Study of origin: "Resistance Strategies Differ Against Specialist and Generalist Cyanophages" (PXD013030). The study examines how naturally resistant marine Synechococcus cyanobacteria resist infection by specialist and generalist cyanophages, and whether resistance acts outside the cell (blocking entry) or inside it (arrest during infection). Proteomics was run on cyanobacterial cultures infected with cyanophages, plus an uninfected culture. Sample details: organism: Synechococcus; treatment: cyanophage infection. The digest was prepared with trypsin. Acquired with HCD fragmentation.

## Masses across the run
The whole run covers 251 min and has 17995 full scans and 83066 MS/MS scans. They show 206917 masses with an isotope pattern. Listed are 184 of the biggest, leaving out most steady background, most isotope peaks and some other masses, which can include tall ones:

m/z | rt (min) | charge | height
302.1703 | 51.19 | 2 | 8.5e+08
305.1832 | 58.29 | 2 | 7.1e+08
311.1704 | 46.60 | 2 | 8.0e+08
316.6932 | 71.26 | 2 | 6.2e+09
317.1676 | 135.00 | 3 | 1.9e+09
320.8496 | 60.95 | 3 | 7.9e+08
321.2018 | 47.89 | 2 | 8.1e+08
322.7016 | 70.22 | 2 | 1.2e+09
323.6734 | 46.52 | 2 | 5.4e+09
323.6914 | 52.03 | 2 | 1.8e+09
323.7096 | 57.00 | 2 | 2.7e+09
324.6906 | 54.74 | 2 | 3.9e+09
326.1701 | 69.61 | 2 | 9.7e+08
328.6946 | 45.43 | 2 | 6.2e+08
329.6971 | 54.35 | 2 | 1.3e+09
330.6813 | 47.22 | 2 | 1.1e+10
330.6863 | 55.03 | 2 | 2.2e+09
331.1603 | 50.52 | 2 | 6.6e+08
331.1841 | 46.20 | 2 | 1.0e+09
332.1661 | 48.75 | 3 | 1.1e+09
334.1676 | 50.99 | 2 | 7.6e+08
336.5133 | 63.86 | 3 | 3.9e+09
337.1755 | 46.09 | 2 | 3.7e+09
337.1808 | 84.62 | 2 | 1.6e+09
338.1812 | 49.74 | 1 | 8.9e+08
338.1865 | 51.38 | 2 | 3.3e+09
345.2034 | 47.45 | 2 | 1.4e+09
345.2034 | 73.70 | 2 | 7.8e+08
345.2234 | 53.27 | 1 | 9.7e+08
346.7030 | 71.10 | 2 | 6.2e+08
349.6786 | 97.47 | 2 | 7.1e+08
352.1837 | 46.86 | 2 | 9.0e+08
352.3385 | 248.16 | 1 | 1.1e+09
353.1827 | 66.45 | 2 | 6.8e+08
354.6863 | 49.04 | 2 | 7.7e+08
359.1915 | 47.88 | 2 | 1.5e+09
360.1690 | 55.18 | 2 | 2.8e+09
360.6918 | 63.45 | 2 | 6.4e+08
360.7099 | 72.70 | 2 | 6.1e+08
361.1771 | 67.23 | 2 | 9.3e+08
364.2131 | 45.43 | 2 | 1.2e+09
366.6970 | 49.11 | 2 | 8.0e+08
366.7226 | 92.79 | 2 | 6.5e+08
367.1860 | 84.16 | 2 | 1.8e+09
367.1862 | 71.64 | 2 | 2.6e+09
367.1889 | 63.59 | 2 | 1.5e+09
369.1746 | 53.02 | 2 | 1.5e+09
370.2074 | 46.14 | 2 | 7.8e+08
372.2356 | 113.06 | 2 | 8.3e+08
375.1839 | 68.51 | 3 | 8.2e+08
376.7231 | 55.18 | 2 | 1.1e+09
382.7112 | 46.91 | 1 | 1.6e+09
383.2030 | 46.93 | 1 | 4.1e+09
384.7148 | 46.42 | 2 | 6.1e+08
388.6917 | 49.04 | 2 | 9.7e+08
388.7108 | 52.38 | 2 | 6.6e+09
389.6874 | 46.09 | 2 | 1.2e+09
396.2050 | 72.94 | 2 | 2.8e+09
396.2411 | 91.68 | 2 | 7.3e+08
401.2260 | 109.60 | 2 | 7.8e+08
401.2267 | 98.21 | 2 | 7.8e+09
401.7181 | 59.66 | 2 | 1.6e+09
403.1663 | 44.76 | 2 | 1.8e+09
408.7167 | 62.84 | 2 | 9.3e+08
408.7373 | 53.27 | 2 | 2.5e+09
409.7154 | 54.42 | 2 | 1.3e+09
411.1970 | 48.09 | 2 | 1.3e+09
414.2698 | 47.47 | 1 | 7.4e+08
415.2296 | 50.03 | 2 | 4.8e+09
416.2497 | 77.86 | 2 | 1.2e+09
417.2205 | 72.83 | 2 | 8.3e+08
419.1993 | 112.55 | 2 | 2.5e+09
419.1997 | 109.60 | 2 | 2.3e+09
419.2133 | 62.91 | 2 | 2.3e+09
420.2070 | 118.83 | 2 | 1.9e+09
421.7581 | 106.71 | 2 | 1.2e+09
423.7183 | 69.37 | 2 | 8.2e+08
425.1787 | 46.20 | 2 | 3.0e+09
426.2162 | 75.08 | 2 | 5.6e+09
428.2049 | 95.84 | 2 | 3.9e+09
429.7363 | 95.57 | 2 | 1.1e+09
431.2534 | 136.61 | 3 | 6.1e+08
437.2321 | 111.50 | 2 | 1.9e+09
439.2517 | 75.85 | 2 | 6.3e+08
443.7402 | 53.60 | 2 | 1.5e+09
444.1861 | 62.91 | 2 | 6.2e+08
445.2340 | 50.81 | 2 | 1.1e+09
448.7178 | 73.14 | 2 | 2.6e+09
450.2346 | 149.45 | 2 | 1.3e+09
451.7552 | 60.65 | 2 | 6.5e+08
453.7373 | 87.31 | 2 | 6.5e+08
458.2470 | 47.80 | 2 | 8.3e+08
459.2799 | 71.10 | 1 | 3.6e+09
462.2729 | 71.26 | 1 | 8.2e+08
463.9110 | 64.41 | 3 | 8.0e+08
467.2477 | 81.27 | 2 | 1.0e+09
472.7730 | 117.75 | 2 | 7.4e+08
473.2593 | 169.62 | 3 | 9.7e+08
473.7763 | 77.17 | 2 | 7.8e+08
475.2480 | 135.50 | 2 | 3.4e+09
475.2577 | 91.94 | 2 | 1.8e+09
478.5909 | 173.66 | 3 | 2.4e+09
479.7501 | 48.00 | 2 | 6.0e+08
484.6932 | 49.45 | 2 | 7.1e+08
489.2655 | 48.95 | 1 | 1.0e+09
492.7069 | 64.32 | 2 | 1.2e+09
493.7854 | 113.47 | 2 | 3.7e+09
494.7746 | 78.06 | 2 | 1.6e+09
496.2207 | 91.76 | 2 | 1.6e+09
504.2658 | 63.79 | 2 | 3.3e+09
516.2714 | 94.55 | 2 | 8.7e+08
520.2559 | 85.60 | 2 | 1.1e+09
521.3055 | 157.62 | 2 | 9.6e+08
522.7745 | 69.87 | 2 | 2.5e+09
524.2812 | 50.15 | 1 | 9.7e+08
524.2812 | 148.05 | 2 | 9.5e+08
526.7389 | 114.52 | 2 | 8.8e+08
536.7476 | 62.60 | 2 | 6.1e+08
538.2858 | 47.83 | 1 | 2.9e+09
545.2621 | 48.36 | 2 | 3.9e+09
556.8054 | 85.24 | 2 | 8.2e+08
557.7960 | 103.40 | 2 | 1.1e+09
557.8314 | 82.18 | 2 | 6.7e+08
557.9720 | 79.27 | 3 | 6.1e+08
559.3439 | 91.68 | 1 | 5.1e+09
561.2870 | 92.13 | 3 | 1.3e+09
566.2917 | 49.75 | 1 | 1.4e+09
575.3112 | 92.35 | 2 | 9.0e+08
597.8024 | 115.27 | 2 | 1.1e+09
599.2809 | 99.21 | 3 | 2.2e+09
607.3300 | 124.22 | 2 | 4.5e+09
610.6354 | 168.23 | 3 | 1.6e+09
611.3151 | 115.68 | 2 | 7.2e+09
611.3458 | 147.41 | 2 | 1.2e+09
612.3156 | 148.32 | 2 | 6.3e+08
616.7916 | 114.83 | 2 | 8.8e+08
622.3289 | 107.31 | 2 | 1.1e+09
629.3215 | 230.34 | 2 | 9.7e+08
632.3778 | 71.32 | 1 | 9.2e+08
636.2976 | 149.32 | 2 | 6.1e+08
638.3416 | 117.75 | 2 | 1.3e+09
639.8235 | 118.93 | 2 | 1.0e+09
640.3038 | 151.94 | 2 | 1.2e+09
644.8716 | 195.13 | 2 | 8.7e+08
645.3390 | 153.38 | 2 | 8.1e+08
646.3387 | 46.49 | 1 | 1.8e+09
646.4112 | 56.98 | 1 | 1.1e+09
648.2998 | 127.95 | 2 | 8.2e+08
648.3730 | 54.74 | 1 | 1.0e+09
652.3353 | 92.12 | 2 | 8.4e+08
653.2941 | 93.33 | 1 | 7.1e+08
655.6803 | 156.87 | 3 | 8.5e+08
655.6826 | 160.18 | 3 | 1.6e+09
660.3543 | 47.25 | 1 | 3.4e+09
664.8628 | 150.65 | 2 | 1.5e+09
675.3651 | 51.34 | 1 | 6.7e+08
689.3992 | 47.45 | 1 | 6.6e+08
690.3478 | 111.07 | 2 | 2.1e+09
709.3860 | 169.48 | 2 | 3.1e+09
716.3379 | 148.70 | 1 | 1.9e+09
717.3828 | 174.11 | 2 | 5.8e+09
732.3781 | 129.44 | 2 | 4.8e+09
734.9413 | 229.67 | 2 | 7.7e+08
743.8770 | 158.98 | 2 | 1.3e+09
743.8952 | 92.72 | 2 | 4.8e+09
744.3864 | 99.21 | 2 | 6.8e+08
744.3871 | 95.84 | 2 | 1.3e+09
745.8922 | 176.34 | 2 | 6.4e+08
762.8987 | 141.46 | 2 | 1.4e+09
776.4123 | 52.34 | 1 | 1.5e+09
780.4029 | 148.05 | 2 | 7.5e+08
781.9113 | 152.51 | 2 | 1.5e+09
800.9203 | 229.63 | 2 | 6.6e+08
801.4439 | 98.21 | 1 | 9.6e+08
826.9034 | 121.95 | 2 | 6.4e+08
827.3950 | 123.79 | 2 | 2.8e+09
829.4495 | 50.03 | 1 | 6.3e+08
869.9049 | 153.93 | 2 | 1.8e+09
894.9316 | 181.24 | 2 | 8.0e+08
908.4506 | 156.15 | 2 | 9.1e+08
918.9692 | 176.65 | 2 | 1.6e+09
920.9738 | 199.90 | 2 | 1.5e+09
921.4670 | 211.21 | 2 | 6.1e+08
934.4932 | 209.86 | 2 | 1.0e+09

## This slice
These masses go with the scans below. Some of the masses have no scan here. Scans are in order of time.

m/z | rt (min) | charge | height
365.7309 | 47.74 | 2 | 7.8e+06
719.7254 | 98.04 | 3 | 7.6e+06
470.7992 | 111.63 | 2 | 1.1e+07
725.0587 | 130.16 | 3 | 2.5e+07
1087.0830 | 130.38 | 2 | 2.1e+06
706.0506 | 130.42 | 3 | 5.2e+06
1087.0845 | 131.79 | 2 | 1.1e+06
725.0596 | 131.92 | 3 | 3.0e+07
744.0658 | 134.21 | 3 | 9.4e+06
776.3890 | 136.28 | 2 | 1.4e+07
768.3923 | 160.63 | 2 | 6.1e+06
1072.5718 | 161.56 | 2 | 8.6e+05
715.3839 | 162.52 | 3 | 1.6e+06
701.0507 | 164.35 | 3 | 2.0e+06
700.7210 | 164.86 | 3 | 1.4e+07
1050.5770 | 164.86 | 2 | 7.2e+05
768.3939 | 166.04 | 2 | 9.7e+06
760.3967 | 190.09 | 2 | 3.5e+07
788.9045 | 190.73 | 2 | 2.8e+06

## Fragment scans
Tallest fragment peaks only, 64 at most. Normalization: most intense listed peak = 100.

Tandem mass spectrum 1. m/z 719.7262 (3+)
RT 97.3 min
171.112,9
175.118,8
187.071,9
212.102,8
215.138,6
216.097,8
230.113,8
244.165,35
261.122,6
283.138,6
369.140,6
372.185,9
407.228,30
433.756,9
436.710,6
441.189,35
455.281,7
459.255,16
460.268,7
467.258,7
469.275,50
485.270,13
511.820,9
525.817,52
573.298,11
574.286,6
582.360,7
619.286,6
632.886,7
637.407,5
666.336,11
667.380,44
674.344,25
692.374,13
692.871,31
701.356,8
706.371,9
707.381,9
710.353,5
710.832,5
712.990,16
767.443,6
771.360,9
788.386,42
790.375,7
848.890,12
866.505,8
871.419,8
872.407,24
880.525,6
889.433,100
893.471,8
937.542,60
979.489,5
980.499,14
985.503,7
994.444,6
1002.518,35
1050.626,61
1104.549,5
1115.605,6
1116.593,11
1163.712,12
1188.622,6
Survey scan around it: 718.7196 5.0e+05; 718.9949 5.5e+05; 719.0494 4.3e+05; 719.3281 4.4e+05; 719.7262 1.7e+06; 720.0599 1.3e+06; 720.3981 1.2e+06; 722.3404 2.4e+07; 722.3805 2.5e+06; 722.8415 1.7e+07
Top candidate: no reliable match

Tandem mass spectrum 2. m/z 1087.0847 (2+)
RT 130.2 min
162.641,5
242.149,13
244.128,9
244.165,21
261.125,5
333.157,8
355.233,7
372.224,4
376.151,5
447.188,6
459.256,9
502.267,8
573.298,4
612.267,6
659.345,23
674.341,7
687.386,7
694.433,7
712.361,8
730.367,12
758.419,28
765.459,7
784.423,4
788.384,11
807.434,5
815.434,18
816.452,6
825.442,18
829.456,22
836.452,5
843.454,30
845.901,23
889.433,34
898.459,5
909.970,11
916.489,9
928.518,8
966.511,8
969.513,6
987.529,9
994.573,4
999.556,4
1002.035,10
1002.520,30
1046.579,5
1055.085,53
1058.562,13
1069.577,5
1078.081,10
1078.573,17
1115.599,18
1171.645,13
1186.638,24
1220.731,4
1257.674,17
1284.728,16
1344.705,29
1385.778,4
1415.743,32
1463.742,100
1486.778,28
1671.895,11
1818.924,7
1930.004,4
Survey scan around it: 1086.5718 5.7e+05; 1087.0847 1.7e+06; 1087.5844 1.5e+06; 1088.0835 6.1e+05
Top candidate: AVAIM[Oxidation]K[Carbamidomethyl]AASAALITNTNSQPK
Assignment confidence: 90%
Peak annotations: {"b3": 242.149, "y2": 244.165, "internal-IM[Oxidation]": 261.125, "internal-M[Oxidation]K[Carbamidomethyl]": 333.157, "b4": 355.233, "y3": 372.224, "y4": 459.256, "b5": 502.267, "y5": 573.298, "y6": 674.341, "b6": 687.386, "b7": 758.419, "b8-64": 765.459, "y7": 788.384, "b8": 829.456, "y16^2": 836.452, "y8": 889.433, "y17^2": 909.970, "b9": 916.489, "y18^2": 966.511, "b10-18": 969.513, "b10": 987.529, "y19^2": 1002.035, "y9": 1002.520, "precursor-64^2": 1055.085, "b11": 1058.562, "precursor-18^2": 1078.081, "precursor-17^2": 1078.573, "y10": 1115.599, "b12": 1171.645, "y11": 1186.638, "b13-64": 1220.731, "y12": 1257.674, "b13": 1284.728, "y13": 1344.705, "b14": 1385.778, "y14": 1415.743, "y15": 1486.778, "y16": 1671.895, "y17": 1818.924, "b19": 1930.004}

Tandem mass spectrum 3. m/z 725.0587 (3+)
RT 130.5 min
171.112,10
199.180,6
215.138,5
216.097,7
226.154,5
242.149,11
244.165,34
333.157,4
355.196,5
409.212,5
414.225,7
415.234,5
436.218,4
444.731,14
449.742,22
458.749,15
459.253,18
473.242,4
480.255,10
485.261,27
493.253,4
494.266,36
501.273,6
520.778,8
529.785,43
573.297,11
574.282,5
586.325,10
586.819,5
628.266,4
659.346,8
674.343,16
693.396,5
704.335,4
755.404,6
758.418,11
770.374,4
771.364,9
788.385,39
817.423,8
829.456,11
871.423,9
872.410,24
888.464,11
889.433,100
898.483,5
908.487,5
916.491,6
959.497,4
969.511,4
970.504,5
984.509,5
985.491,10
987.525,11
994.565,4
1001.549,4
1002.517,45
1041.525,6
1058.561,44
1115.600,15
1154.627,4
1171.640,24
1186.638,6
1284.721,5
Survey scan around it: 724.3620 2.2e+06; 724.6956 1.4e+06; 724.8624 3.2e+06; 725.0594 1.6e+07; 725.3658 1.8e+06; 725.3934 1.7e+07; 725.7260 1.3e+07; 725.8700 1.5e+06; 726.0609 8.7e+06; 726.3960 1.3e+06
Top candidate: not identified

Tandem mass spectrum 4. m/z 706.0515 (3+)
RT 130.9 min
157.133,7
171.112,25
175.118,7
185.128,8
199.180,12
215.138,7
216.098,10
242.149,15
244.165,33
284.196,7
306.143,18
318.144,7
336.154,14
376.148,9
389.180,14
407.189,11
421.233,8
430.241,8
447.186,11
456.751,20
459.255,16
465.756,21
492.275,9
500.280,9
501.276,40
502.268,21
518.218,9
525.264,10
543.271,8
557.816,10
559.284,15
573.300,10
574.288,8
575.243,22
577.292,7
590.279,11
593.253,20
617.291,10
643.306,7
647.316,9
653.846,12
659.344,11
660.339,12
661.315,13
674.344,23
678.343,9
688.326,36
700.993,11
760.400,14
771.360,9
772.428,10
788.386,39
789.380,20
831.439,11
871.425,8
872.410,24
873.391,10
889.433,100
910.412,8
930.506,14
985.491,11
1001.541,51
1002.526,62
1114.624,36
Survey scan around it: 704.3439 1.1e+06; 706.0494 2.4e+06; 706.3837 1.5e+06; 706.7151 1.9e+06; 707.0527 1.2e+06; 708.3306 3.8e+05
Compared with scan 2, the neutral mass is about 57.02 Da lighter. Recurring here: that scan's b5, y2, y4, y5, y6, y7, y8 and y9. Shifted by that mass: scan 2's b10 to 930.506, b11 to 1001.541, b12 to 1114.624.
Top candidate: AVAIM[Oxidation]KAASAALITNTNSQPK
Assignment confidence: 99%
Peak annotations: {"internal-AI-28": 157.133, "b2": 171.112, "internal-AI": 185.128, "internal-IT": 215.138, "internal-TN": 216.098, "b3": 242.149, "y2": 244.165, "internal-VAI": 284.196, "b9-18^2": 421.233, "b9^2": 430.241, "b10-18^2": 456.751, "y4": 459.255, "b10^2": 465.756, "b11^2": 501.276, "b5": 502.268, "b12^2": 557.816, "y5": 573.300, "y6": 674.344, "y7-17": 771.360, "y7": 788.386, "y8-18": 871.425, "y8-17": 872.410, "y8": 889.433, "b10": 930.506, "y9-17": 985.491, "b11": 1001.541, "y9": 1002.526, "b12": 1114.624}

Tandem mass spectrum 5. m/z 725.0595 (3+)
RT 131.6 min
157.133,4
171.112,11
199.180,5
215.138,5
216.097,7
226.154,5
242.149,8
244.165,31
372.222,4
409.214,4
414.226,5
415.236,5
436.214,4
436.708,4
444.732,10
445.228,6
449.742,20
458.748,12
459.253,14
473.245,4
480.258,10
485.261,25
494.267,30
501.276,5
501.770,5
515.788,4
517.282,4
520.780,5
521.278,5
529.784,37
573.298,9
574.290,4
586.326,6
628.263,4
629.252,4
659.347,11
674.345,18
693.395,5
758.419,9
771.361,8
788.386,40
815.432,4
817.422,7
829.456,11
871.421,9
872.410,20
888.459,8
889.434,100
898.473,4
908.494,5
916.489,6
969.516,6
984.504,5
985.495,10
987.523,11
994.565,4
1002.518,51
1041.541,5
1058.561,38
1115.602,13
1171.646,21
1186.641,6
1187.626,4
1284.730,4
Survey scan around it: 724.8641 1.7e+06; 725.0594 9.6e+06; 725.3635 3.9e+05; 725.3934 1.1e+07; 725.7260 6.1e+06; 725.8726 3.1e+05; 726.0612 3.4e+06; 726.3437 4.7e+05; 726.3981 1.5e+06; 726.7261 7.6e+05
Top candidate: no reliable match

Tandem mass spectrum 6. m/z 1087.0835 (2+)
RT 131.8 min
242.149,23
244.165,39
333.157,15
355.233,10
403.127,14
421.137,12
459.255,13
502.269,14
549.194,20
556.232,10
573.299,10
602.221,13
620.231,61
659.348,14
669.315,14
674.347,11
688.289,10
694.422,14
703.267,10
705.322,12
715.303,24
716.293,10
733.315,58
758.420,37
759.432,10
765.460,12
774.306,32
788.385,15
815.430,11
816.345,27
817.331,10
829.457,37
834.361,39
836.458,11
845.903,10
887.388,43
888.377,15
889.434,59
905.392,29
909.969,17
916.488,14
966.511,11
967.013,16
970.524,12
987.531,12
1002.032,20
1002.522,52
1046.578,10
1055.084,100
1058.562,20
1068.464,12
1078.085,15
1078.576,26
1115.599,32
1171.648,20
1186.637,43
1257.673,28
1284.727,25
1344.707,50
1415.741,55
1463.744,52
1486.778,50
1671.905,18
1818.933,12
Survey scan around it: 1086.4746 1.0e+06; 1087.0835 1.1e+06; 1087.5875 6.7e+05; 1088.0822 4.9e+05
The same precursor as scan 2, but 2 min later. The peaks in common include that scan's y14, y15, y16, y16^2, y17, y17^2, y18^2 and y19^2.
Top candidate: AVAIM[Oxidation]K[Carbamidomethyl]AASAALITNTNSQPK
Assignment confidence: 90%
Peak annotations: {"b3": 242.149, "y2": 244.165, "internal-M[Oxidation]K[Carbamidomethyl]": 333.157, "b4": 355.233, "y4": 459.255, "b5": 502.269, "y5": 573.299, "y6": 674.347, "b7-64": 694.422, "b7": 758.420, "b8-64": 765.460, "y7": 788.385, "b8": 829.457, "y16^2": 836.458, "y8": 889.434, "y17^2": 909.969, "b9": 916.488, "y18^2": 966.511, "y18^2 iso1": 967.013, "b10": 987.531, "y19^2": 1002.032, "y9": 1002.522, "precursor-64^2": 1055.084, "b11": 1058.562, "precursor-18^2": 1078.085, "precursor-17^2": 1078.576, "y10": 1115.599, "b12": 1171.648, "y11": 1186.637, "y12": 1257.673, "b13": 1284.727, "y13": 1344.707, "y14": 1415.741, "y15": 1486.778, "y16": 1671.905, "y17": 1818.933}

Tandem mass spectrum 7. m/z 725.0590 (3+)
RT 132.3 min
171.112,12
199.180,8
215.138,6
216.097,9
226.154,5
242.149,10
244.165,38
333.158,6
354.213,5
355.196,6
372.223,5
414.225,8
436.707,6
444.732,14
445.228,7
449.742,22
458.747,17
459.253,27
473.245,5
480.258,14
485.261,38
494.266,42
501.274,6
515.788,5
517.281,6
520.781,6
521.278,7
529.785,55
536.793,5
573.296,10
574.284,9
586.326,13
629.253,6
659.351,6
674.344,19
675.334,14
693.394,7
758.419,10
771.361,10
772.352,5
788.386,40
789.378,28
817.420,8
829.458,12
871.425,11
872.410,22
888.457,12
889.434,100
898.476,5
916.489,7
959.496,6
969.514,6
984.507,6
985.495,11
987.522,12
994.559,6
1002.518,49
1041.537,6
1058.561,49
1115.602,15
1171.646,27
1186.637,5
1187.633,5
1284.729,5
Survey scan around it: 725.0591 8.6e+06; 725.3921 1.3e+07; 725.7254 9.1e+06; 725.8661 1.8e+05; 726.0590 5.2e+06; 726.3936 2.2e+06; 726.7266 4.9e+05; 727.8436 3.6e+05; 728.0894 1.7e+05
The same neutral mass as scan 2, in a different charge state, but 2 min later. Recurring here: scan 2's y4, y5, y6, y7, y8, y9, y10 and y11.
Top candidate: AVAIM[Oxidation]K[Carbamidomethyl]AASAALITNTNSQPK
Assignment confidence: 70%
Peak annotations: {"b2": 171.112, "internal-IT": 215.138, "internal-TN": 216.097, "y2-18": 226.154, "b3": 242.149, "y2": 244.165, "internal-M[Oxidation]K[Carbamidomethyl]": 333.158, "y3-18": 354.213, "y3-17": 355.196, "y3": 372.223, "y8-17^2": 436.707, "b9-18^2": 449.742, "b9^2": 458.747, "y4": 459.253, "b10-18^2": 485.261, "b10^2": 494.266, "internal-AIM[Oxidation]K[Carbamidomethyl]": 517.281, "b11-18^2": 520.781, "b11-18^2 iso1": 521.278, "b11^2": 529.785, "y5": 573.296, "b12^2": 586.326, "y6": 674.344, "b14^2": 693.394, "b7": 758.419, "y7-17": 771.361, "y7": 788.386, "b8": 829.458, "y8-18": 871.425, "y8-17": 872.410, "y8": 889.434, "b9-18": 898.476, "b9": 916.489, "b10-18": 969.514, "y9-18": 984.507, "y9-17": 985.495, "b10": 987.522, "b11-64": 994.559, "y9": 1002.518, "b11-17": 1041.537, "b11": 1058.561, "y10": 1115.602, "b12": 1171.646, "y11": 1186.637, "y11 iso1": 1187.633, "b13": 1284.729}

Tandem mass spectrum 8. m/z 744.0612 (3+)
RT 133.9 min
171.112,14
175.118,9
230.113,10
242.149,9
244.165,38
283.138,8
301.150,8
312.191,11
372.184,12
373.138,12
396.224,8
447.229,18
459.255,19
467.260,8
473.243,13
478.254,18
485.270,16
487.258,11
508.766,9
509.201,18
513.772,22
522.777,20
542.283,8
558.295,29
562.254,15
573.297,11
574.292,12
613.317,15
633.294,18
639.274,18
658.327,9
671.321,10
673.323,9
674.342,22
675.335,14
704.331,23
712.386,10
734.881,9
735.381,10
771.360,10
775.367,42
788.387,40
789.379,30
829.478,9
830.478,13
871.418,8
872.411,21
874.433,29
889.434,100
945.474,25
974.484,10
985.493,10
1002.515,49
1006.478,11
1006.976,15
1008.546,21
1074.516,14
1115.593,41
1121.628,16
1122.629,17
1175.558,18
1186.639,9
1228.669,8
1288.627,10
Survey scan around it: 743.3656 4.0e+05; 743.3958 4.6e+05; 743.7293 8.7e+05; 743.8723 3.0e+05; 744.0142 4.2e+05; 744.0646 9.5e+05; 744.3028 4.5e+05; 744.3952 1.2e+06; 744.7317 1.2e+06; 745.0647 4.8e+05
Against scan 2, the neutral mass is about 57.01 Da heavier. Recurring here: scan 2's y2, y4, y5, y6, y7, y8, y9 and y11. Shifted by that mass: that scan's b12 to 1228.669.
Top candidate: AVAIM[Oxidation]K[Glutaryl]AASAALITNTNSQPK
Assignment confidence: 90%
Peak annotations: {"b2": 171.112, "internal-AAS": 230.113, "b3": 242.149, "y2": 244.165, "internal-AASA": 301.150, "y4": 459.255, "b9-18^2": 478.254, "b9^2": 487.258, "b10-18^2": 513.772, "b10^2": 522.777, "b11^2": 558.295, "y5": 573.297, "internal-AIM[Oxidation]K[Glutaryl]": 574.292, "y6": 674.342, "y15-18^2": 734.881, "y15-17^2": 735.381, "y7-17": 771.360, "y7": 788.387, "y8-18": 871.418, "y8-17": 872.411, "y8": 889.434, "y9-17": 985.493, "y9": 1002.515, "precursor^2": 1115.593, "y11": 1186.639, "b12": 1228.669}

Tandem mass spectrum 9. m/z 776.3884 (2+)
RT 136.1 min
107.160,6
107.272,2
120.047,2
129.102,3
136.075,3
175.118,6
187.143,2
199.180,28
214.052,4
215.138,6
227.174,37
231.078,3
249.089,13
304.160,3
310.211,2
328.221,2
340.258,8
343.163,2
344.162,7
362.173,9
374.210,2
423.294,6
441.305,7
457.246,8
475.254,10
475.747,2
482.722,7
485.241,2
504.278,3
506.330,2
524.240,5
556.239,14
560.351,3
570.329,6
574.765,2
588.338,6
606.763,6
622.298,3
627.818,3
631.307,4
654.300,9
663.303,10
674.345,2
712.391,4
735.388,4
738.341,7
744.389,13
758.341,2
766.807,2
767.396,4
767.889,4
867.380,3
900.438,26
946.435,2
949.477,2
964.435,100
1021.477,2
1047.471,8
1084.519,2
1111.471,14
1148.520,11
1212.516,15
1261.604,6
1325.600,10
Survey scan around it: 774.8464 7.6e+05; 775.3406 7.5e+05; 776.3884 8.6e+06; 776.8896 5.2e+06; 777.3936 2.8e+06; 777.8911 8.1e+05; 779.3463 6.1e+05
Top candidate: LILTM[Oxidation]PESM[Oxidation]SLER
Assignment confidence: 50%
Close rivals: LILTM[Oxidation]PESM[Oxidation]SIER, probability 50%
These differ only by I and L, which have the same mass.
Peak annotations for the first candidate: {"y1": 175.118, "internal-LT-28": 187.143, "a2": 199.180, "internal-LT": 215.138, "b2": 227.174, "internal-TM[Oxidation]-18": 231.078, "internal-TM[Oxidation]": 249.089, "y2": 304.160, "internal-ILT-18": 310.211, "internal-ILT": 328.221, "b3": 340.258, "internal-LTM[Oxidation]-18": 344.162, "internal-LTM[Oxidation]": 362.173, "b4-18": 423.294, "b4": 441.305, "internal-ILTM[Oxidation]": 475.254, "y8^2": 482.722, "y4": 504.278, "y9-64^2": 524.240, "y9^2": 556.239, "b5-18": 570.329, "y10-64^2": 574.765, "b5": 588.338, "y10^2": 606.763, "y11-64^2": 631.307, "y11-18^2": 654.300, "y11^2": 663.303, "y6-64": 674.345, "y6": 738.341, "precursor-64^2": 744.389, "y7": 867.380, "y8-64": 900.438, "y8": 964.435, "y9-64": 1047.471, "y9": 1111.471, "y10-64": 1148.520, "y10": 1212.516, "y11-64": 1261.604, "y11": 1325.600}

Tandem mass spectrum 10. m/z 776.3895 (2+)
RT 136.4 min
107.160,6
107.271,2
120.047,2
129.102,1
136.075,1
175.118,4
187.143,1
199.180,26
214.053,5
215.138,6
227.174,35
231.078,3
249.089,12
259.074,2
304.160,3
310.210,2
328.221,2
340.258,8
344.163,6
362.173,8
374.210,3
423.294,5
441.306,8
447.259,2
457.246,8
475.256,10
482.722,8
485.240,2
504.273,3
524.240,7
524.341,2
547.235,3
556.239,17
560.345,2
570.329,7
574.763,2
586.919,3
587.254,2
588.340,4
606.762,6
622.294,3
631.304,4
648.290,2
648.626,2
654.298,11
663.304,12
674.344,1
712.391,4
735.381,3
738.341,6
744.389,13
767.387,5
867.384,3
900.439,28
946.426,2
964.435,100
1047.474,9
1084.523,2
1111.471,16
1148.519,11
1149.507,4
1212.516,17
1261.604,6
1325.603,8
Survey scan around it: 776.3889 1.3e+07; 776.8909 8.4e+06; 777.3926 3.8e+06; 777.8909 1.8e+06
Top candidate: LILTM[Oxidation]PESM[Oxidation]SLER
Assignment confidence: 50%
Close rivals: LILTM[Oxidation]PESM[Oxidation]SIER, probability 50%
These differ only by I and L, which have the same mass.
Peak annotations for the first candidate: {"y1": 175.118, "internal-LT-28": 187.143, "a2": 199.180, "internal-LT": 215.138, "b2": 227.174, "internal-TM[Oxidation]-18": 231.078, "internal-TM[Oxidation]": 249.089, "y2": 304.160, "internal-ILT-18": 310.210, "internal-ILT": 328.221, "b3": 340.258, "internal-LTM[Oxidation]-18": 344.163, "internal-LTM[Oxidation]": 362.173, "b4-18": 423.294, "b4": 441.306, "internal-ILTM[Oxidation]": 475.256, "y8^2": 482.722, "y4": 504.273, "y9-64^2": 524.240, "b5-64": 524.341, "y9-18^2": 547.235, "y9^2": 556.239, "a5": 560.345, "b5-18": 570.329, "y10-64^2": 574.763, "b5": 588.340, "y10^2": 606.762, "y11-64^2": 631.304, "y11-18^2": 654.298, "y11^2": 663.304, "y6-64": 674.344, "y6": 738.341, "precursor-64^2": 744.389, "precursor-18^2": 767.387, "y7": 867.384, "y8-64": 900.439, "y8-18": 946.426, "y8": 964.435, "y9-64": 1047.474, "y9": 1111.471, "y10-64": 1148.519, "y10": 1212.516, "y11-64": 1261.604, "y11": 1325.603}

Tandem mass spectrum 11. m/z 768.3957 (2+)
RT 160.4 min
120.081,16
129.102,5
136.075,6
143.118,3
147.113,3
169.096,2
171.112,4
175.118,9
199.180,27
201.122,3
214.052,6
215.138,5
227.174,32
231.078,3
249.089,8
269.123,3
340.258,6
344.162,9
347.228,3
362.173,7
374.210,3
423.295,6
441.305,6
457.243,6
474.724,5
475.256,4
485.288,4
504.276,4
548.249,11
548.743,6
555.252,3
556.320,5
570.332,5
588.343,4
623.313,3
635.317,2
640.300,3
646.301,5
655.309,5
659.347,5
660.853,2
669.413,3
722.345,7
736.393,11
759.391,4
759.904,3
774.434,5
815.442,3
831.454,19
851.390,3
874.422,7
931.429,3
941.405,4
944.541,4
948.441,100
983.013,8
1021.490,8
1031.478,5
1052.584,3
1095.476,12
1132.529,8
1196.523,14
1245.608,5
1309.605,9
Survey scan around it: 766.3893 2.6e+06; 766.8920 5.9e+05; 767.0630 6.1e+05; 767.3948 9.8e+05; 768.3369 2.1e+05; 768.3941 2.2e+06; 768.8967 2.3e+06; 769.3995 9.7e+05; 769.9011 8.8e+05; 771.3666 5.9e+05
Top candidate: LILTM[Oxidation]PESMSLER
Assignment confidence: 50%
Close rivals: LILTM[Oxidation]PESMSIER, probability 50%
These differ only by I and L, which have the same mass.
Peak annotations for the first candidate: {"y1": 175.118, "a2": 199.180, "internal-SL": 201.122, "internal-LT": 215.138, "b2": 227.174, "internal-TM[Oxidation]-18": 231.078, "internal-TM[Oxidation]": 249.089, "b3": 340.258, "internal-LTM[Oxidation]-18": 344.162, "internal-LTM[Oxidation]": 362.173, "b4-18": 423.295, "b4": 441.305, "y8^2": 474.724, "internal-ILTM[Oxidation]": 475.256, "y4": 504.276, "b5-18": 570.332, "b5": 588.343, "y5": 635.317, "y11-18^2": 646.301, "y11^2": 655.309, "y6": 722.345, "precursor-64^2": 736.393, "precursor-18^2": 759.391, "y7": 851.390, "y8": 948.441, "y9-64": 1031.478, "y9": 1095.476, "y10-64": 1132.529, "y10": 1196.523, "y11-64": 1245.608, "y11": 1309.605}

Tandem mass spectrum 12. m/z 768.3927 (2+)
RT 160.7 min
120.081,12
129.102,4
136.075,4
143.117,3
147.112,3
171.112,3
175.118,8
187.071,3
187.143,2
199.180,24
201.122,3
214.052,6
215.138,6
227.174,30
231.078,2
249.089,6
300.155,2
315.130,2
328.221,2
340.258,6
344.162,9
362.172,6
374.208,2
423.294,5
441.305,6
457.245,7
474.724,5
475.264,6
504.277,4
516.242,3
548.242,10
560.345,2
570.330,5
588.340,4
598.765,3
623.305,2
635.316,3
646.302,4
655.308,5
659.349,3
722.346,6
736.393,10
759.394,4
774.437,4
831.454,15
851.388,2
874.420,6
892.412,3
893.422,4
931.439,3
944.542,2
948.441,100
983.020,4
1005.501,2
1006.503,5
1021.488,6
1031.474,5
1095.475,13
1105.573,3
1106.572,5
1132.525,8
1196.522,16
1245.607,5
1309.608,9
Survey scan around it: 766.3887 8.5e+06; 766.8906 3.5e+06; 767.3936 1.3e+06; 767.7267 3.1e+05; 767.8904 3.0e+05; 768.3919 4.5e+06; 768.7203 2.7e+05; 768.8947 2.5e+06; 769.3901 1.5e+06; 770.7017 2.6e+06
Top candidate: LILTM[Oxidation]PESMSLER
Assignment confidence: 50%
Close rivals: LILTM[Oxidation]PESMSIER, probability 50%
These differ only by I and L, which have the same mass.
Peak annotations for the first candidate: {"y1": 175.118, "internal-LT-28": 187.143, "a2": 199.180, "internal-SL": 201.122, "internal-LT": 215.138, "b2": 227.174, "internal-TM[Oxidation]-18": 231.078, "internal-TM[Oxidation]": 249.089, "internal-ILT": 328.221, "b3": 340.258, "internal-LTM[Oxidation]-18": 344.162, "internal-LTM[Oxidation]": 362.172, "b4-18": 423.294, "b4": 441.305, "y8^2": 474.724, "y4": 504.277, "y9-64^2": 516.242, "y9^2": 548.242, "a5": 560.345, "b5-18": 570.330, "b5": 588.340, "y10^2": 598.765, "y11-64^2": 623.305, "y5": 635.316, "y11-18^2": 646.302, "y11^2": 655.308, "y6": 722.346, "precursor-64^2": 736.393, "y7": 851.388, "y8": 948.441, "y9-64": 1031.474, "y9": 1095.475, "y10-64": 1132.525, "y10": 1196.522, "y11-64": 1245.607, "y11": 1309.608}

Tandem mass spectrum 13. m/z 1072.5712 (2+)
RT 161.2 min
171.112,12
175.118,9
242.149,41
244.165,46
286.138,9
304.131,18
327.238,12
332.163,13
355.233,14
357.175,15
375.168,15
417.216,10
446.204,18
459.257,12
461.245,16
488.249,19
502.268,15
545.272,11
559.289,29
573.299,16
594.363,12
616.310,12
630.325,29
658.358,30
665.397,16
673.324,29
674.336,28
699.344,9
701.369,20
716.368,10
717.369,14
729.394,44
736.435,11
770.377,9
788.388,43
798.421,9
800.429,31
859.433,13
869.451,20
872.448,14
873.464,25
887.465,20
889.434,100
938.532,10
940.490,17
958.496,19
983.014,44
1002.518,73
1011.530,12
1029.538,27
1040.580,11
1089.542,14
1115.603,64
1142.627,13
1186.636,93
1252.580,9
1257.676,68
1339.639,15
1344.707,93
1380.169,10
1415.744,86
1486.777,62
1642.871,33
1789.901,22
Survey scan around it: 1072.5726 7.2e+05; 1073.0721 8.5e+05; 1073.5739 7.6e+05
Compared with scan 4, this peptide measures about 28.00 Da heavier. Recurring here: that scan's b3, b5, y2, y4, y5, y7, y8 and y9. Moved by the same mass: scan 4's b10 to 958.496, b11 to 1029.538, b12 to 1142.627.
Top candidate: AVAIM[Oxidation]K[Formyl]AASAALITNTNSQPK
Assignment confidence: 90%
Peak annotations: {"b2": 171.112, "b3": 242.149, "y2": 244.165, "internal-M[Oxidation]K[Formyl]": 304.131, "a4": 327.238, "internal-AIM[Oxidation]": 332.163, "b4": 355.233, "internal-M[Oxidation]K[Formyl]A": 375.168, "internal-IM[Oxidation]K[Formyl]": 417.216, "internal-M[Oxidation]K[Formyl]AA": 446.204, "y4": 459.257, "internal-AIM[Oxidation]K[Formyl]": 488.249, "b5": 502.268, "y5": 573.299, "b6-64": 594.363, "b6": 658.358, "b7-64": 665.397, "b7": 729.394, "b8-64": 736.435, "y7-18": 770.377, "y7": 788.388, "b8": 800.429, "b9-18": 869.451, "b9": 887.465, "y8": 889.434, "b10-18": 940.490, "b10": 958.496, "y9": 1002.518, "b11-18": 1011.530, "b11": 1029.538, "y10": 1115.603, "b12": 1142.627, "y11": 1186.636, "y12": 1257.676, "y13": 1344.707, "y14": 1415.744, "y15": 1486.777, "y16": 1642.871, "y17": 1789.901}

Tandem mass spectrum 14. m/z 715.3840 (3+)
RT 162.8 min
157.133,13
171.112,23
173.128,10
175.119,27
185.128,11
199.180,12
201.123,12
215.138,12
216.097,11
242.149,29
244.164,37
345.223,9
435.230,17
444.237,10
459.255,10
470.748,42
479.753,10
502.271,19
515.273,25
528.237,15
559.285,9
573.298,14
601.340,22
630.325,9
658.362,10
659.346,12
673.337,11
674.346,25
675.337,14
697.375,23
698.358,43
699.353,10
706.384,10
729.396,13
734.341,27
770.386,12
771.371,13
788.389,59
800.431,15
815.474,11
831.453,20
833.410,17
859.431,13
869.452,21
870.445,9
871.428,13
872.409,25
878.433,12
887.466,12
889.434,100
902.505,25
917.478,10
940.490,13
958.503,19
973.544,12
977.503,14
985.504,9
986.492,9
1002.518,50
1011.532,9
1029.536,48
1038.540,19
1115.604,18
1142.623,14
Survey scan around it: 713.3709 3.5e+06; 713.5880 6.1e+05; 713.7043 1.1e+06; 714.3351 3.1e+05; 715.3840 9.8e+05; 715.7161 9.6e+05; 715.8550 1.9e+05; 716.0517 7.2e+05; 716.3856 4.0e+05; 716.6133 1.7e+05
Same neutral mass as scan 13, at another charge, but 2 min later. Shared peaks include scan 13's b12, y2, y4, y5, y7, y8, y9 and y10.
Top candidate: AVAIM[Oxidation]K[Formyl]AASAALITNTNSQPK
Assignment confidence: 85%
Peak annotations: {"internal-AI-28": 157.133, "b2": 171.112, "internal-AI": 185.128, "internal-IT": 215.138, "internal-TN": 216.097, "b3": 242.149, "y2": 244.164, "b9-18^2": 435.230, "b9^2": 444.237, "y4": 459.255, "b10-18^2": 470.748, "b10^2": 479.753, "b5": 502.271, "b11^2": 515.273, "y5": 573.298, "b6": 658.362, "y6": 674.346, "b7": 729.396, "y7-18": 770.386, "y7-17": 771.371, "y7": 788.389, "b8": 800.431, "b9-18": 869.452, "b9-17": 870.445, "y8-18": 871.428, "y8-17": 872.409, "b9": 887.466, "y8": 889.434, "b10-18": 940.490, "b10": 958.503, "y9-17": 985.504, "y9": 1002.518, "b11-18": 1011.532, "b11": 1029.536, "y10": 1115.604, "b12": 1142.623}

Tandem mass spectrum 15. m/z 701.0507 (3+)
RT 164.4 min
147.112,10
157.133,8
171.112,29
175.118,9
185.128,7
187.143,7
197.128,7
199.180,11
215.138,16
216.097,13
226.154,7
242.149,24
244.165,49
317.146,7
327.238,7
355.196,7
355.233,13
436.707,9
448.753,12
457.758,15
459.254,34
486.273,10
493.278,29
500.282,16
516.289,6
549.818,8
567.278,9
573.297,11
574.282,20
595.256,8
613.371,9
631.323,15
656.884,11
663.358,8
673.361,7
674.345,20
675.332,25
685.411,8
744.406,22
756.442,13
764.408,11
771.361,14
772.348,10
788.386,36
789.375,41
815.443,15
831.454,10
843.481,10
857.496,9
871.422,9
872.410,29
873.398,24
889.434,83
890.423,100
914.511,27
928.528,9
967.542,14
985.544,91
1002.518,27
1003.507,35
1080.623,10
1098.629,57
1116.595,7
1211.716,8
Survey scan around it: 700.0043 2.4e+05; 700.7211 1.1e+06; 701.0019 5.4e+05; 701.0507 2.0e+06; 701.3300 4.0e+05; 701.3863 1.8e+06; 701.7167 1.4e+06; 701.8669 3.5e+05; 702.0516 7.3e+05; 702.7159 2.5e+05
Relative to scan 4, this peptide measures about 15.00 Da lighter. Shared peaks include scan 4's b2, b3, y2 and y4.
Top candidate: AVAIMKAASAALITNTN[Deamidated]SQPK
Assignment confidence: 70%
Close rivals: AVAIMKAASAALITNTNSQPK picked at isotope +1, probability 20%; AVAIMKAASAALITN[Deamidated]TNSQPK, probability 10%
Peak annotations for the first candidate: {"y1": 147.112, "internal-AI-28": 157.133, "b2": 171.112, "internal-AI": 185.128, "internal-IT-28": 187.143, "internal-IT-18": 197.128, "internal-IT": 215.138, "internal-TN": 216.097, "y2-18": 226.154, "b3": 242.149, "y2": 244.165, "internal-TNT": 317.146, "a4": 327.238, "y3-17": 355.196, "b4": 355.233, "y8-18^2": 436.707, "b10-18^2": 448.753, "b10^2": 457.758, "y4": 459.254, "b5": 486.273, "b11^2": 493.278, "b12^2": 549.818, "y5": 574.282, "b14^2": 656.884, "y6": 675.332, "b7": 685.411, "b8": 756.442, "y7-18": 771.361, "y7-17": 772.348, "y7": 789.375, "b9": 843.481, "y8-18": 872.410, "y8-17": 873.398, "y8": 890.423, "b10": 914.511, "b11-18": 967.542, "b11": 985.544, "y9": 1003.507, "b12-18": 1080.623, "b12": 1098.629, "y10": 1116.595, "b13": 1211.716}

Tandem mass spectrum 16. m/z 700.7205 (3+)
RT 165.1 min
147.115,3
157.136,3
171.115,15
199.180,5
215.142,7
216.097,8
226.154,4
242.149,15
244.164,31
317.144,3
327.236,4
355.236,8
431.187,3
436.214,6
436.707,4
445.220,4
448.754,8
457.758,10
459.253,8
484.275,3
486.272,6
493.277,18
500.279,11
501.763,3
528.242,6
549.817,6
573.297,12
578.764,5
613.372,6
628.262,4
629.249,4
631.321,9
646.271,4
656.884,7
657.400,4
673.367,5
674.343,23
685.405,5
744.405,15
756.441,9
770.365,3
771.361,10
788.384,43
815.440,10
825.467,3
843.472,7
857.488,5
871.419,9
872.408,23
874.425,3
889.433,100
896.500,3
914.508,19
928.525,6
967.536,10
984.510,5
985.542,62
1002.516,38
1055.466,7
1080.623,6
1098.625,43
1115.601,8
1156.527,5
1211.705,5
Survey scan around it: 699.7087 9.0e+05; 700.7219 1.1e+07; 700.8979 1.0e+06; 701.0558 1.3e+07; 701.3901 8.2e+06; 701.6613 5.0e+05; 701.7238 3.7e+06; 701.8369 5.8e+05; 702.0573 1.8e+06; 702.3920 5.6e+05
Against scan 4, the neutral mass is about 15.99 Da lighter. Recurring here: that scan's b3, y2, y4, y5, y6, y7, y8 and y9. Moved by the same mass, divided by the ion's charge: that scan's b5 to 486.272, b10 to 914.508, b10^2 to 457.758, b11 to 985.542, b11^2 to 493.277.
Top candidate: AVAIMKAASAALITNTNSQPK
Assignment confidence: 99%
Peak annotations: {"internal-TN": 216.097, "y2-18": 226.154, "b3": 242.149, "y2": 244.164, "internal-TNT": 317.144, "a4": 327.236, "b4": 355.236, "internal-TNTN": 431.187, "y8-18^2": 436.214, "y8-17^2": 436.707, "y8^2": 445.220, "b10-18^2": 448.754, "b10^2": 457.758, "y4": 459.253, "b11-18^2": 484.275, "b5": 486.272, "b11^2": 493.277, "y9^2": 501.763, "b12^2": 549.817, "y5": 573.297, "b14^2": 656.884, "y6": 674.343, "b7": 685.405, "b8": 756.441, "y7-17": 771.361, "y7": 788.384, "b9-18": 825.467, "b9": 843.472, "y8-18": 871.419, "y8-17": 872.408, "y8": 889.433, "b10-18": 896.500, "b10": 914.508, "b11-18": 967.536, "y9-18": 984.510, "b11": 985.542, "y9": 1002.516, "b12-18": 1080.623, "b12": 1098.625, "y10": 1115.601, "b13": 1211.705}

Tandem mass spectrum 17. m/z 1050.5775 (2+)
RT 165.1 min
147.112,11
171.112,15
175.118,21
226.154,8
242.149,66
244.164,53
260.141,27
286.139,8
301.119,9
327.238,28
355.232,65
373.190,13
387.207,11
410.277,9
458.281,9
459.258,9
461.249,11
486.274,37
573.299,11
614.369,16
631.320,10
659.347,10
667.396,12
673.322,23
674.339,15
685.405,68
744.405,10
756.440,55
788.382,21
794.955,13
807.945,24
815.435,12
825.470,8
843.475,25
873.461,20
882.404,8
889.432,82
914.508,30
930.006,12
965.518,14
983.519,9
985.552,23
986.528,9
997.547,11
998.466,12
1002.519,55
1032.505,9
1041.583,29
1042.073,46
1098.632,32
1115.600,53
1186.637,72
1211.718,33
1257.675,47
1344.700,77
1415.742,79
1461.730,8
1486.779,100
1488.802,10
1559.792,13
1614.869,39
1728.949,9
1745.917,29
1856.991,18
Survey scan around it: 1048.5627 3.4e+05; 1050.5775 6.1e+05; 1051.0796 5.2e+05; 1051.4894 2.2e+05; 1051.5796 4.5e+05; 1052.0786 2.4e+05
Same neutral mass as scan 16, in a different charge state and at about the same time. Shared peaks include scan 16's y2, y4, y5, y6, y7, y8, y9 and y10.
Top candidate: AVAIMKAASAALITNTNSQPK
Assignment confidence: 99%
Peak annotations: {"y1": 147.112, "b2": 171.112, "y2-18": 226.154, "b3": 242.149, "y2": 244.164, "internal-MK": 260.141, "a4": 327.238, "b4": 355.232, "a5": 458.281, "y4": 459.258, "b5": 486.274, "y5": 573.299, "b6": 614.369, "b7-18": 667.396, "y6": 674.339, "b7": 685.405, "b8": 756.440, "y7": 788.382, "y16^2": 807.945, "b9-18": 825.470, "b9": 843.475, "y17^2": 873.461, "y8": 889.432, "b10": 914.508, "y18^2": 930.006, "y19^2": 965.518, "b11": 985.552, "y9": 1002.519, "precursor-17^2": 1042.073, "b12": 1098.632, "y10": 1115.600, "y11": 1186.637, "b13": 1211.718, "y12": 1257.675, "y13": 1344.700, "y14": 1415.742, "y15": 1486.779, "y16": 1614.869, "y17": 1745.917, "b19": 1856.991}

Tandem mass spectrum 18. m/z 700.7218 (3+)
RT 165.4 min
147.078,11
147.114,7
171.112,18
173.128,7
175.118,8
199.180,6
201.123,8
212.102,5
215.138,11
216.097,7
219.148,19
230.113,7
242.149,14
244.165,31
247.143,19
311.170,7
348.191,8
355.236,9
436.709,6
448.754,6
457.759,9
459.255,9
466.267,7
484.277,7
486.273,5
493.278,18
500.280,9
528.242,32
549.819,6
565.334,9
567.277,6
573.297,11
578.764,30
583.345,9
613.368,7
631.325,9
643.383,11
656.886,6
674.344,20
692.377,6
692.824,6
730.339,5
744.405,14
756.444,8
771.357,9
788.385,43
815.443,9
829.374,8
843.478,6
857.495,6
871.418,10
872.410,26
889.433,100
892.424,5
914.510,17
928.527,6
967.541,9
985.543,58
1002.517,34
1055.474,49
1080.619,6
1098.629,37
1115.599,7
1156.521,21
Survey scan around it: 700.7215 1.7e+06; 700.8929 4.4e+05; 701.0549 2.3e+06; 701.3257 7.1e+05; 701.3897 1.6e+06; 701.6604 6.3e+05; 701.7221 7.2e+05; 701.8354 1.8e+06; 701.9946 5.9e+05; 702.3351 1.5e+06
The same neutral mass as scan 17, at another charge and at about the same time. The peaks in common include scan 17's y2, y4, y5, y6, y7, y8, y9 and y10.
Top candidate: AVAIMKAASAALITNTNSQPK
Assignment confidence: 99%
Peak annotations: {"y1": 147.114, "b2": 171.112, "internal-AAS-18": 212.102, "internal-IT": 215.138, "internal-TN": 216.097, "internal-AAS": 230.113, "b3": 242.149, "y2": 244.165, "b4": 355.236, "y8-17^2": 436.709, "b10-18^2": 448.754, "b10^2": 457.759, "y4": 459.255, "b11-18^2": 484.277, "b5": 486.273, "b11^2": 493.278, "b12^2": 549.819, "y5": 573.297, "b14^2": 656.886, "y6": 674.344, "b8": 756.444, "y7-17": 771.357, "y7": 788.385, "b9": 843.478, "y8-18": 871.418, "y8-17": 872.410, "y8": 889.433, "b10": 914.510, "b11-18": 967.541, "b11": 985.543, "y9": 1002.517, "b12-18": 1080.619, "b12": 1098.629, "y10": 1115.599}

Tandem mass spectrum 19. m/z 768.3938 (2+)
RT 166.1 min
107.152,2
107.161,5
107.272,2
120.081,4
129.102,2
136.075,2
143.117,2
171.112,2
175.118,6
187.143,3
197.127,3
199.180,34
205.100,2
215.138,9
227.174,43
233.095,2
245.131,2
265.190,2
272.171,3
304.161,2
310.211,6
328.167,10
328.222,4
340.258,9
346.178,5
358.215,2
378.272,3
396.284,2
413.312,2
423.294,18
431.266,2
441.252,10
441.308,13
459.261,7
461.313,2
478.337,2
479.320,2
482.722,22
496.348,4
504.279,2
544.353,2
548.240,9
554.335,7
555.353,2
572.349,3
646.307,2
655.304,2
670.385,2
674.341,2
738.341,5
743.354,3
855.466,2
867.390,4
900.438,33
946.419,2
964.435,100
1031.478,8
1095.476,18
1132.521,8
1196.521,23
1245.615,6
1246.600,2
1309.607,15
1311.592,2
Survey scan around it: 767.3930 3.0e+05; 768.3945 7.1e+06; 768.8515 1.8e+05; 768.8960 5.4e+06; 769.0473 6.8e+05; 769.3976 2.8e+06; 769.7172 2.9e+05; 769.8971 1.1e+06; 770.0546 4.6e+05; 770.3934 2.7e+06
Top candidate: LILTMPESM[Oxidation]SLER
Assignment confidence: 50%
Close rivals: LILTMPESM[Oxidation]SIER, probability 50%
These differ only by I and L, which have the same mass.
Peak annotations for the first candidate: {"y1": 175.118, "internal-LT-28": 187.143, "internal-LT-18": 197.127, "a2": 199.180, "internal-TM-28": 205.100, "internal-LT": 215.138, "b2": 227.174, "internal-TM": 233.095, "y2": 304.161, "internal-ILT-18": 310.211, "internal-LTM-18": 328.167, "internal-ILT": 328.222, "b3": 340.258, "internal-LTM": 346.178, "a4": 413.312, "b4-18": 423.294, "b4": 441.308, "internal-ILTM": 459.261, "y8^2": 482.722, "y4": 504.279, "a5": 544.353, "y9^2": 548.240, "b5-18": 554.335, "b5": 572.349, "y11-18^2": 646.307, "y11^2": 655.304, "y6-64": 674.341, "y6": 738.341, "y7": 867.390, "y8-64": 900.438, "y8-18": 946.419, "y8": 964.435, "y9-64": 1031.478, "y9": 1095.476, "y10-64": 1132.521, "y10": 1196.521, "y11-64": 1245.615, "y11": 1309.607}

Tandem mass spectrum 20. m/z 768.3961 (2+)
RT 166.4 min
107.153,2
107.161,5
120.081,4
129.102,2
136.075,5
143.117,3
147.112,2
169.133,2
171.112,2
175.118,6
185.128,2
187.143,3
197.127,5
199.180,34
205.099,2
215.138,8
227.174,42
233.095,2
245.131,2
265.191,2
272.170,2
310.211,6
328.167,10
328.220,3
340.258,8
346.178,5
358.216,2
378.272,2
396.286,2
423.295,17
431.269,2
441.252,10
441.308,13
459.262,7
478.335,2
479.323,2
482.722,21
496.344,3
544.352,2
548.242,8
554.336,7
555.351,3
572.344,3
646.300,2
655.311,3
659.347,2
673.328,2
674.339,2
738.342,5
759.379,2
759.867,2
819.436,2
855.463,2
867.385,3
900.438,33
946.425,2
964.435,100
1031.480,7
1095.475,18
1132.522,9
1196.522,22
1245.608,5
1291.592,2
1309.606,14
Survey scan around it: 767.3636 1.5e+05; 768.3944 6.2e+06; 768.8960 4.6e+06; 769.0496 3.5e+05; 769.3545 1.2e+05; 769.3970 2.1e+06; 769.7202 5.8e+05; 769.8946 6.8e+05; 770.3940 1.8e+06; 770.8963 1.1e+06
Top candidate: LILTMPESM[Oxidation]SLER
Assignment confidence: 50%
Close rivals: LILTMPESM[Oxidation]SIER, probability 50%
These differ only by I and L, which have the same mass.
Peak annotations for the first candidate: {"y1": 175.118, "internal-LT-28": 187.143, "internal-LT-18": 197.127, "a2": 199.180, "internal-TM-28": 205.099, "internal-LT": 215.138, "b2": 227.174, "internal-TM": 233.095, "internal-ILT-18": 310.211, "internal-LTM-18": 328.167, "internal-ILT": 328.220, "b3": 340.258, "internal-LTM": 346.178, "b4-18": 423.295, "b4": 441.308, "internal-ILTM": 459.262, "y8^2": 482.722, "a5": 544.352, "y9^2": 548.242, "b5-18": 554.336, "b5": 572.344, "y11-18^2": 646.300, "y11^2": 655.311, "y6-64": 674.339, "y6": 738.342, "precursor-18^2": 759.379, "y7": 867.385, "y8-64": 900.438, "y8-18": 946.425, "y8": 964.435, "y9-64": 1031.480, "y9": 1095.475, "y10-64": 1132.522, "y10": 1196.522, "y11-64": 1245.608, "y11-18": 1291.592, "y11": 1309.606}

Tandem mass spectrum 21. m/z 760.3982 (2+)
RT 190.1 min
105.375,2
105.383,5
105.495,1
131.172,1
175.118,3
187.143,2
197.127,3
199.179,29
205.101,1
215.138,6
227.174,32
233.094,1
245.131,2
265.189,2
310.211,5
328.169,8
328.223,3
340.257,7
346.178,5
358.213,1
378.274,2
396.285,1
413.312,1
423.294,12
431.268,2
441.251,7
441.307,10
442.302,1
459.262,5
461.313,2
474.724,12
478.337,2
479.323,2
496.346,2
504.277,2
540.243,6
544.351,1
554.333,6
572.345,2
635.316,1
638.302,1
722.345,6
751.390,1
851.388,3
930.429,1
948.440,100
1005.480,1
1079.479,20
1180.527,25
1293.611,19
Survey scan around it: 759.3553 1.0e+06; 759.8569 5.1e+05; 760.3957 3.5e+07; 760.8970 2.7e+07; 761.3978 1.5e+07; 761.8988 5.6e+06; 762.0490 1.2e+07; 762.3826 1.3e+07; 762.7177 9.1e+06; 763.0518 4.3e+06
Top candidate: LILTMPESMSLER
Assignment confidence: 50%
Close rivals: LILTMPESMSIER, probability 50%
These differ only by I and L, which have the same mass.
Peak annotations for the first candidate: {"y1": 175.118, "internal-LT-28": 187.143, "internal-LT-18": 197.127, "a2": 199.179, "internal-TM-28": 205.101, "internal-LT": 215.138, "b2": 227.174, "internal-TM": 233.094, "internal-ILT-18": 310.211, "internal-LTM-18": 328.169, "internal-ILT": 328.223, "b3": 340.257, "internal-LTM": 346.178, "a4": 413.312, "b4-18": 423.294, "b4": 441.307, "internal-ILTM": 459.262, "y8^2": 474.724, "y4": 504.277, "y9^2": 540.243, "a5": 544.351, "b5-18": 554.333, "b5": 572.345, "y5": 635.316, "y11-18^2": 638.302, "y6": 722.345, "precursor-18^2": 751.390, "y7": 851.388, "y8-18": 930.429, "y8": 948.440, "y9": 1079.479, "y10": 1180.527, "y11": 1293.611}

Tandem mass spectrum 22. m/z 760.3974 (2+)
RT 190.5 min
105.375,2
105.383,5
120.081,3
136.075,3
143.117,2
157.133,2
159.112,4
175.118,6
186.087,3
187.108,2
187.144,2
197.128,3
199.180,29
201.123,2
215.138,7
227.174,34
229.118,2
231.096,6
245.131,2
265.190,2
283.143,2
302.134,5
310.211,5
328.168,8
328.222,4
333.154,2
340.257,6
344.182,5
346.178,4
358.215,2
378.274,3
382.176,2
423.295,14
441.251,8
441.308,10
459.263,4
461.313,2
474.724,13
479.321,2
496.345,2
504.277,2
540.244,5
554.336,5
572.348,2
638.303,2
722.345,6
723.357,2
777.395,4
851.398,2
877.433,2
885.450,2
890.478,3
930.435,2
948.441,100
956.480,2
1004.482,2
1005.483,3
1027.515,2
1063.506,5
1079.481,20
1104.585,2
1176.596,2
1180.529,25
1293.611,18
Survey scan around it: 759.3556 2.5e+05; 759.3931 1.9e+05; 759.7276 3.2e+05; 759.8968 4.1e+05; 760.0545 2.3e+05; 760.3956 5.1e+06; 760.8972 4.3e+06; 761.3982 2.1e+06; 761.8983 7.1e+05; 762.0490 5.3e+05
Top candidate: LILTMPESMSLER
Assignment confidence: 50%
Close rivals: LILTMPESMSIER, probability 50%
These differ only by I and L, which have the same mass.
Peak annotations for the first candidate: {"y1": 175.118, "internal-LT-28": 187.144, "internal-LT-18": 197.128, "a2": 199.180, "internal-SL": 201.123, "internal-LT": 215.138, "b2": 227.174, "internal-ILT-18": 310.211, "internal-LTM-18": 328.168, "internal-ILT": 328.222, "b3": 340.257, "internal-LTM": 346.178, "b4-18": 423.295, "b4": 441.308, "internal-ILTM": 459.263, "y8^2": 474.724, "y4": 504.277, "y9^2": 540.244, "b5-18": 554.336, "b5": 572.348, "y11-18^2": 638.303, "y6": 722.345, "y8-18": 930.435, "y8": 948.441, "y9": 1079.481, "y10": 1180.529, "y11": 1293.611}

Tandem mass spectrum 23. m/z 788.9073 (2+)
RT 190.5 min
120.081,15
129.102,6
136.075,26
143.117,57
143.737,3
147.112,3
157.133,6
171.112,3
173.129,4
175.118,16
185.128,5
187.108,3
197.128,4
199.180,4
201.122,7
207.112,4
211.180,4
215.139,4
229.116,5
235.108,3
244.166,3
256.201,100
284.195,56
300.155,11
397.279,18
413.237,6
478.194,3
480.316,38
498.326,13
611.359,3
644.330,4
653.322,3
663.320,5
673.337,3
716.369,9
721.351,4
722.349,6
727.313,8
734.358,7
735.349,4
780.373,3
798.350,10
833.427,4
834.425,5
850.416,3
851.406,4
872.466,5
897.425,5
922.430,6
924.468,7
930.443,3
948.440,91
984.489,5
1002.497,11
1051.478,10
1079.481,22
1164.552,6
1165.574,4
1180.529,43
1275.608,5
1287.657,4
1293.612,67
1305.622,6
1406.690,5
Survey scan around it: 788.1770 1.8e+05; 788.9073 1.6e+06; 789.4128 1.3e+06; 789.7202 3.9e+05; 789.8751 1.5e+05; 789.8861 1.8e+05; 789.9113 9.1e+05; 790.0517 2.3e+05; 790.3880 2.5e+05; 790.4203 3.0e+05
Top candidate: [Carbamidomethyl]-LILTMPESMSLER
Assignment confidence: 45%
Close rivals: [Carbamidomethyl]-LILTMPESMSIER, probability 45%
These differ only by I and L, which have the same mass.
Peak annotations for the first candidate: {"a1": 143.117, "b1": 171.112, "internal-SL-28": 173.129, "y1": 175.118, "internal-LT-18": 197.128, "internal-SL": 201.122, "internal-LT": 215.139, "a2": 256.201, "b2": 284.195, "b3": 397.279, "b4-18": 480.316, "b4": 498.326, "b5-18": 611.359, "y6": 722.349, "y8": 948.440, "y9": 1079.481, "y10": 1180.529, "y11-18": 1275.608, "y11": 1293.612, "y12": 1406.690}

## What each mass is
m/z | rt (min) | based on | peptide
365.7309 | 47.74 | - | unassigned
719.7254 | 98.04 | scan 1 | unassigned
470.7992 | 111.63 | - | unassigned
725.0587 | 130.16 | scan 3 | unassigned
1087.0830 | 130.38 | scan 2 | AVAIM[Oxidation]K[Carbamidomethyl]AASAALITNTNSQPK
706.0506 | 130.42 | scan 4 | AVAIM[Oxidation]KAASAALITNTNSQPK
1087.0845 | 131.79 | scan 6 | AVAIM[Oxidation]K[Carbamidomethyl]AASAALITNTNSQPK
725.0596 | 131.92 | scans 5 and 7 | AVAIM[Oxidation]K[Carbamidomethyl]AASAALITNTNSQPK (uncertain)
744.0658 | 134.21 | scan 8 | AVAIM[Oxidation]K[Glutaryl]AASAALITNTNSQPK
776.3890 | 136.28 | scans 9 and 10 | LILTM[Oxidation]PESM[Oxidation]SLER (I or L uncertain)
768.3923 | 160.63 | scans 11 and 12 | LILTM[Oxidation]PESMSLER (I or L uncertain)
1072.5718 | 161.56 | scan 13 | AVAIM[Oxidation]K[Formyl]AASAALITNTNSQPK
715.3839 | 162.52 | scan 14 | AVAIM[Oxidation]K[Formyl]AASAALITNTNSQPK
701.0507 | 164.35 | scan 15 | AVAIMKAASAALITNTN[Deamidated]SQPK (modification uncertain)
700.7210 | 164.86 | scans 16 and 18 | AVAIMKAASAALITNTNSQPK
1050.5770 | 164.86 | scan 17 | AVAIMKAASAALITNTNSQPK
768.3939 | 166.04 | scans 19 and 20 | LILTMPESM[Oxidation]SLER (I or L uncertain)
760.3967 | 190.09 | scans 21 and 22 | LILTMPESMSLER (I or L uncertain)
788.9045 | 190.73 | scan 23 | [Carbamidomethyl]-LILTMPESMSLER (I or L uncertain)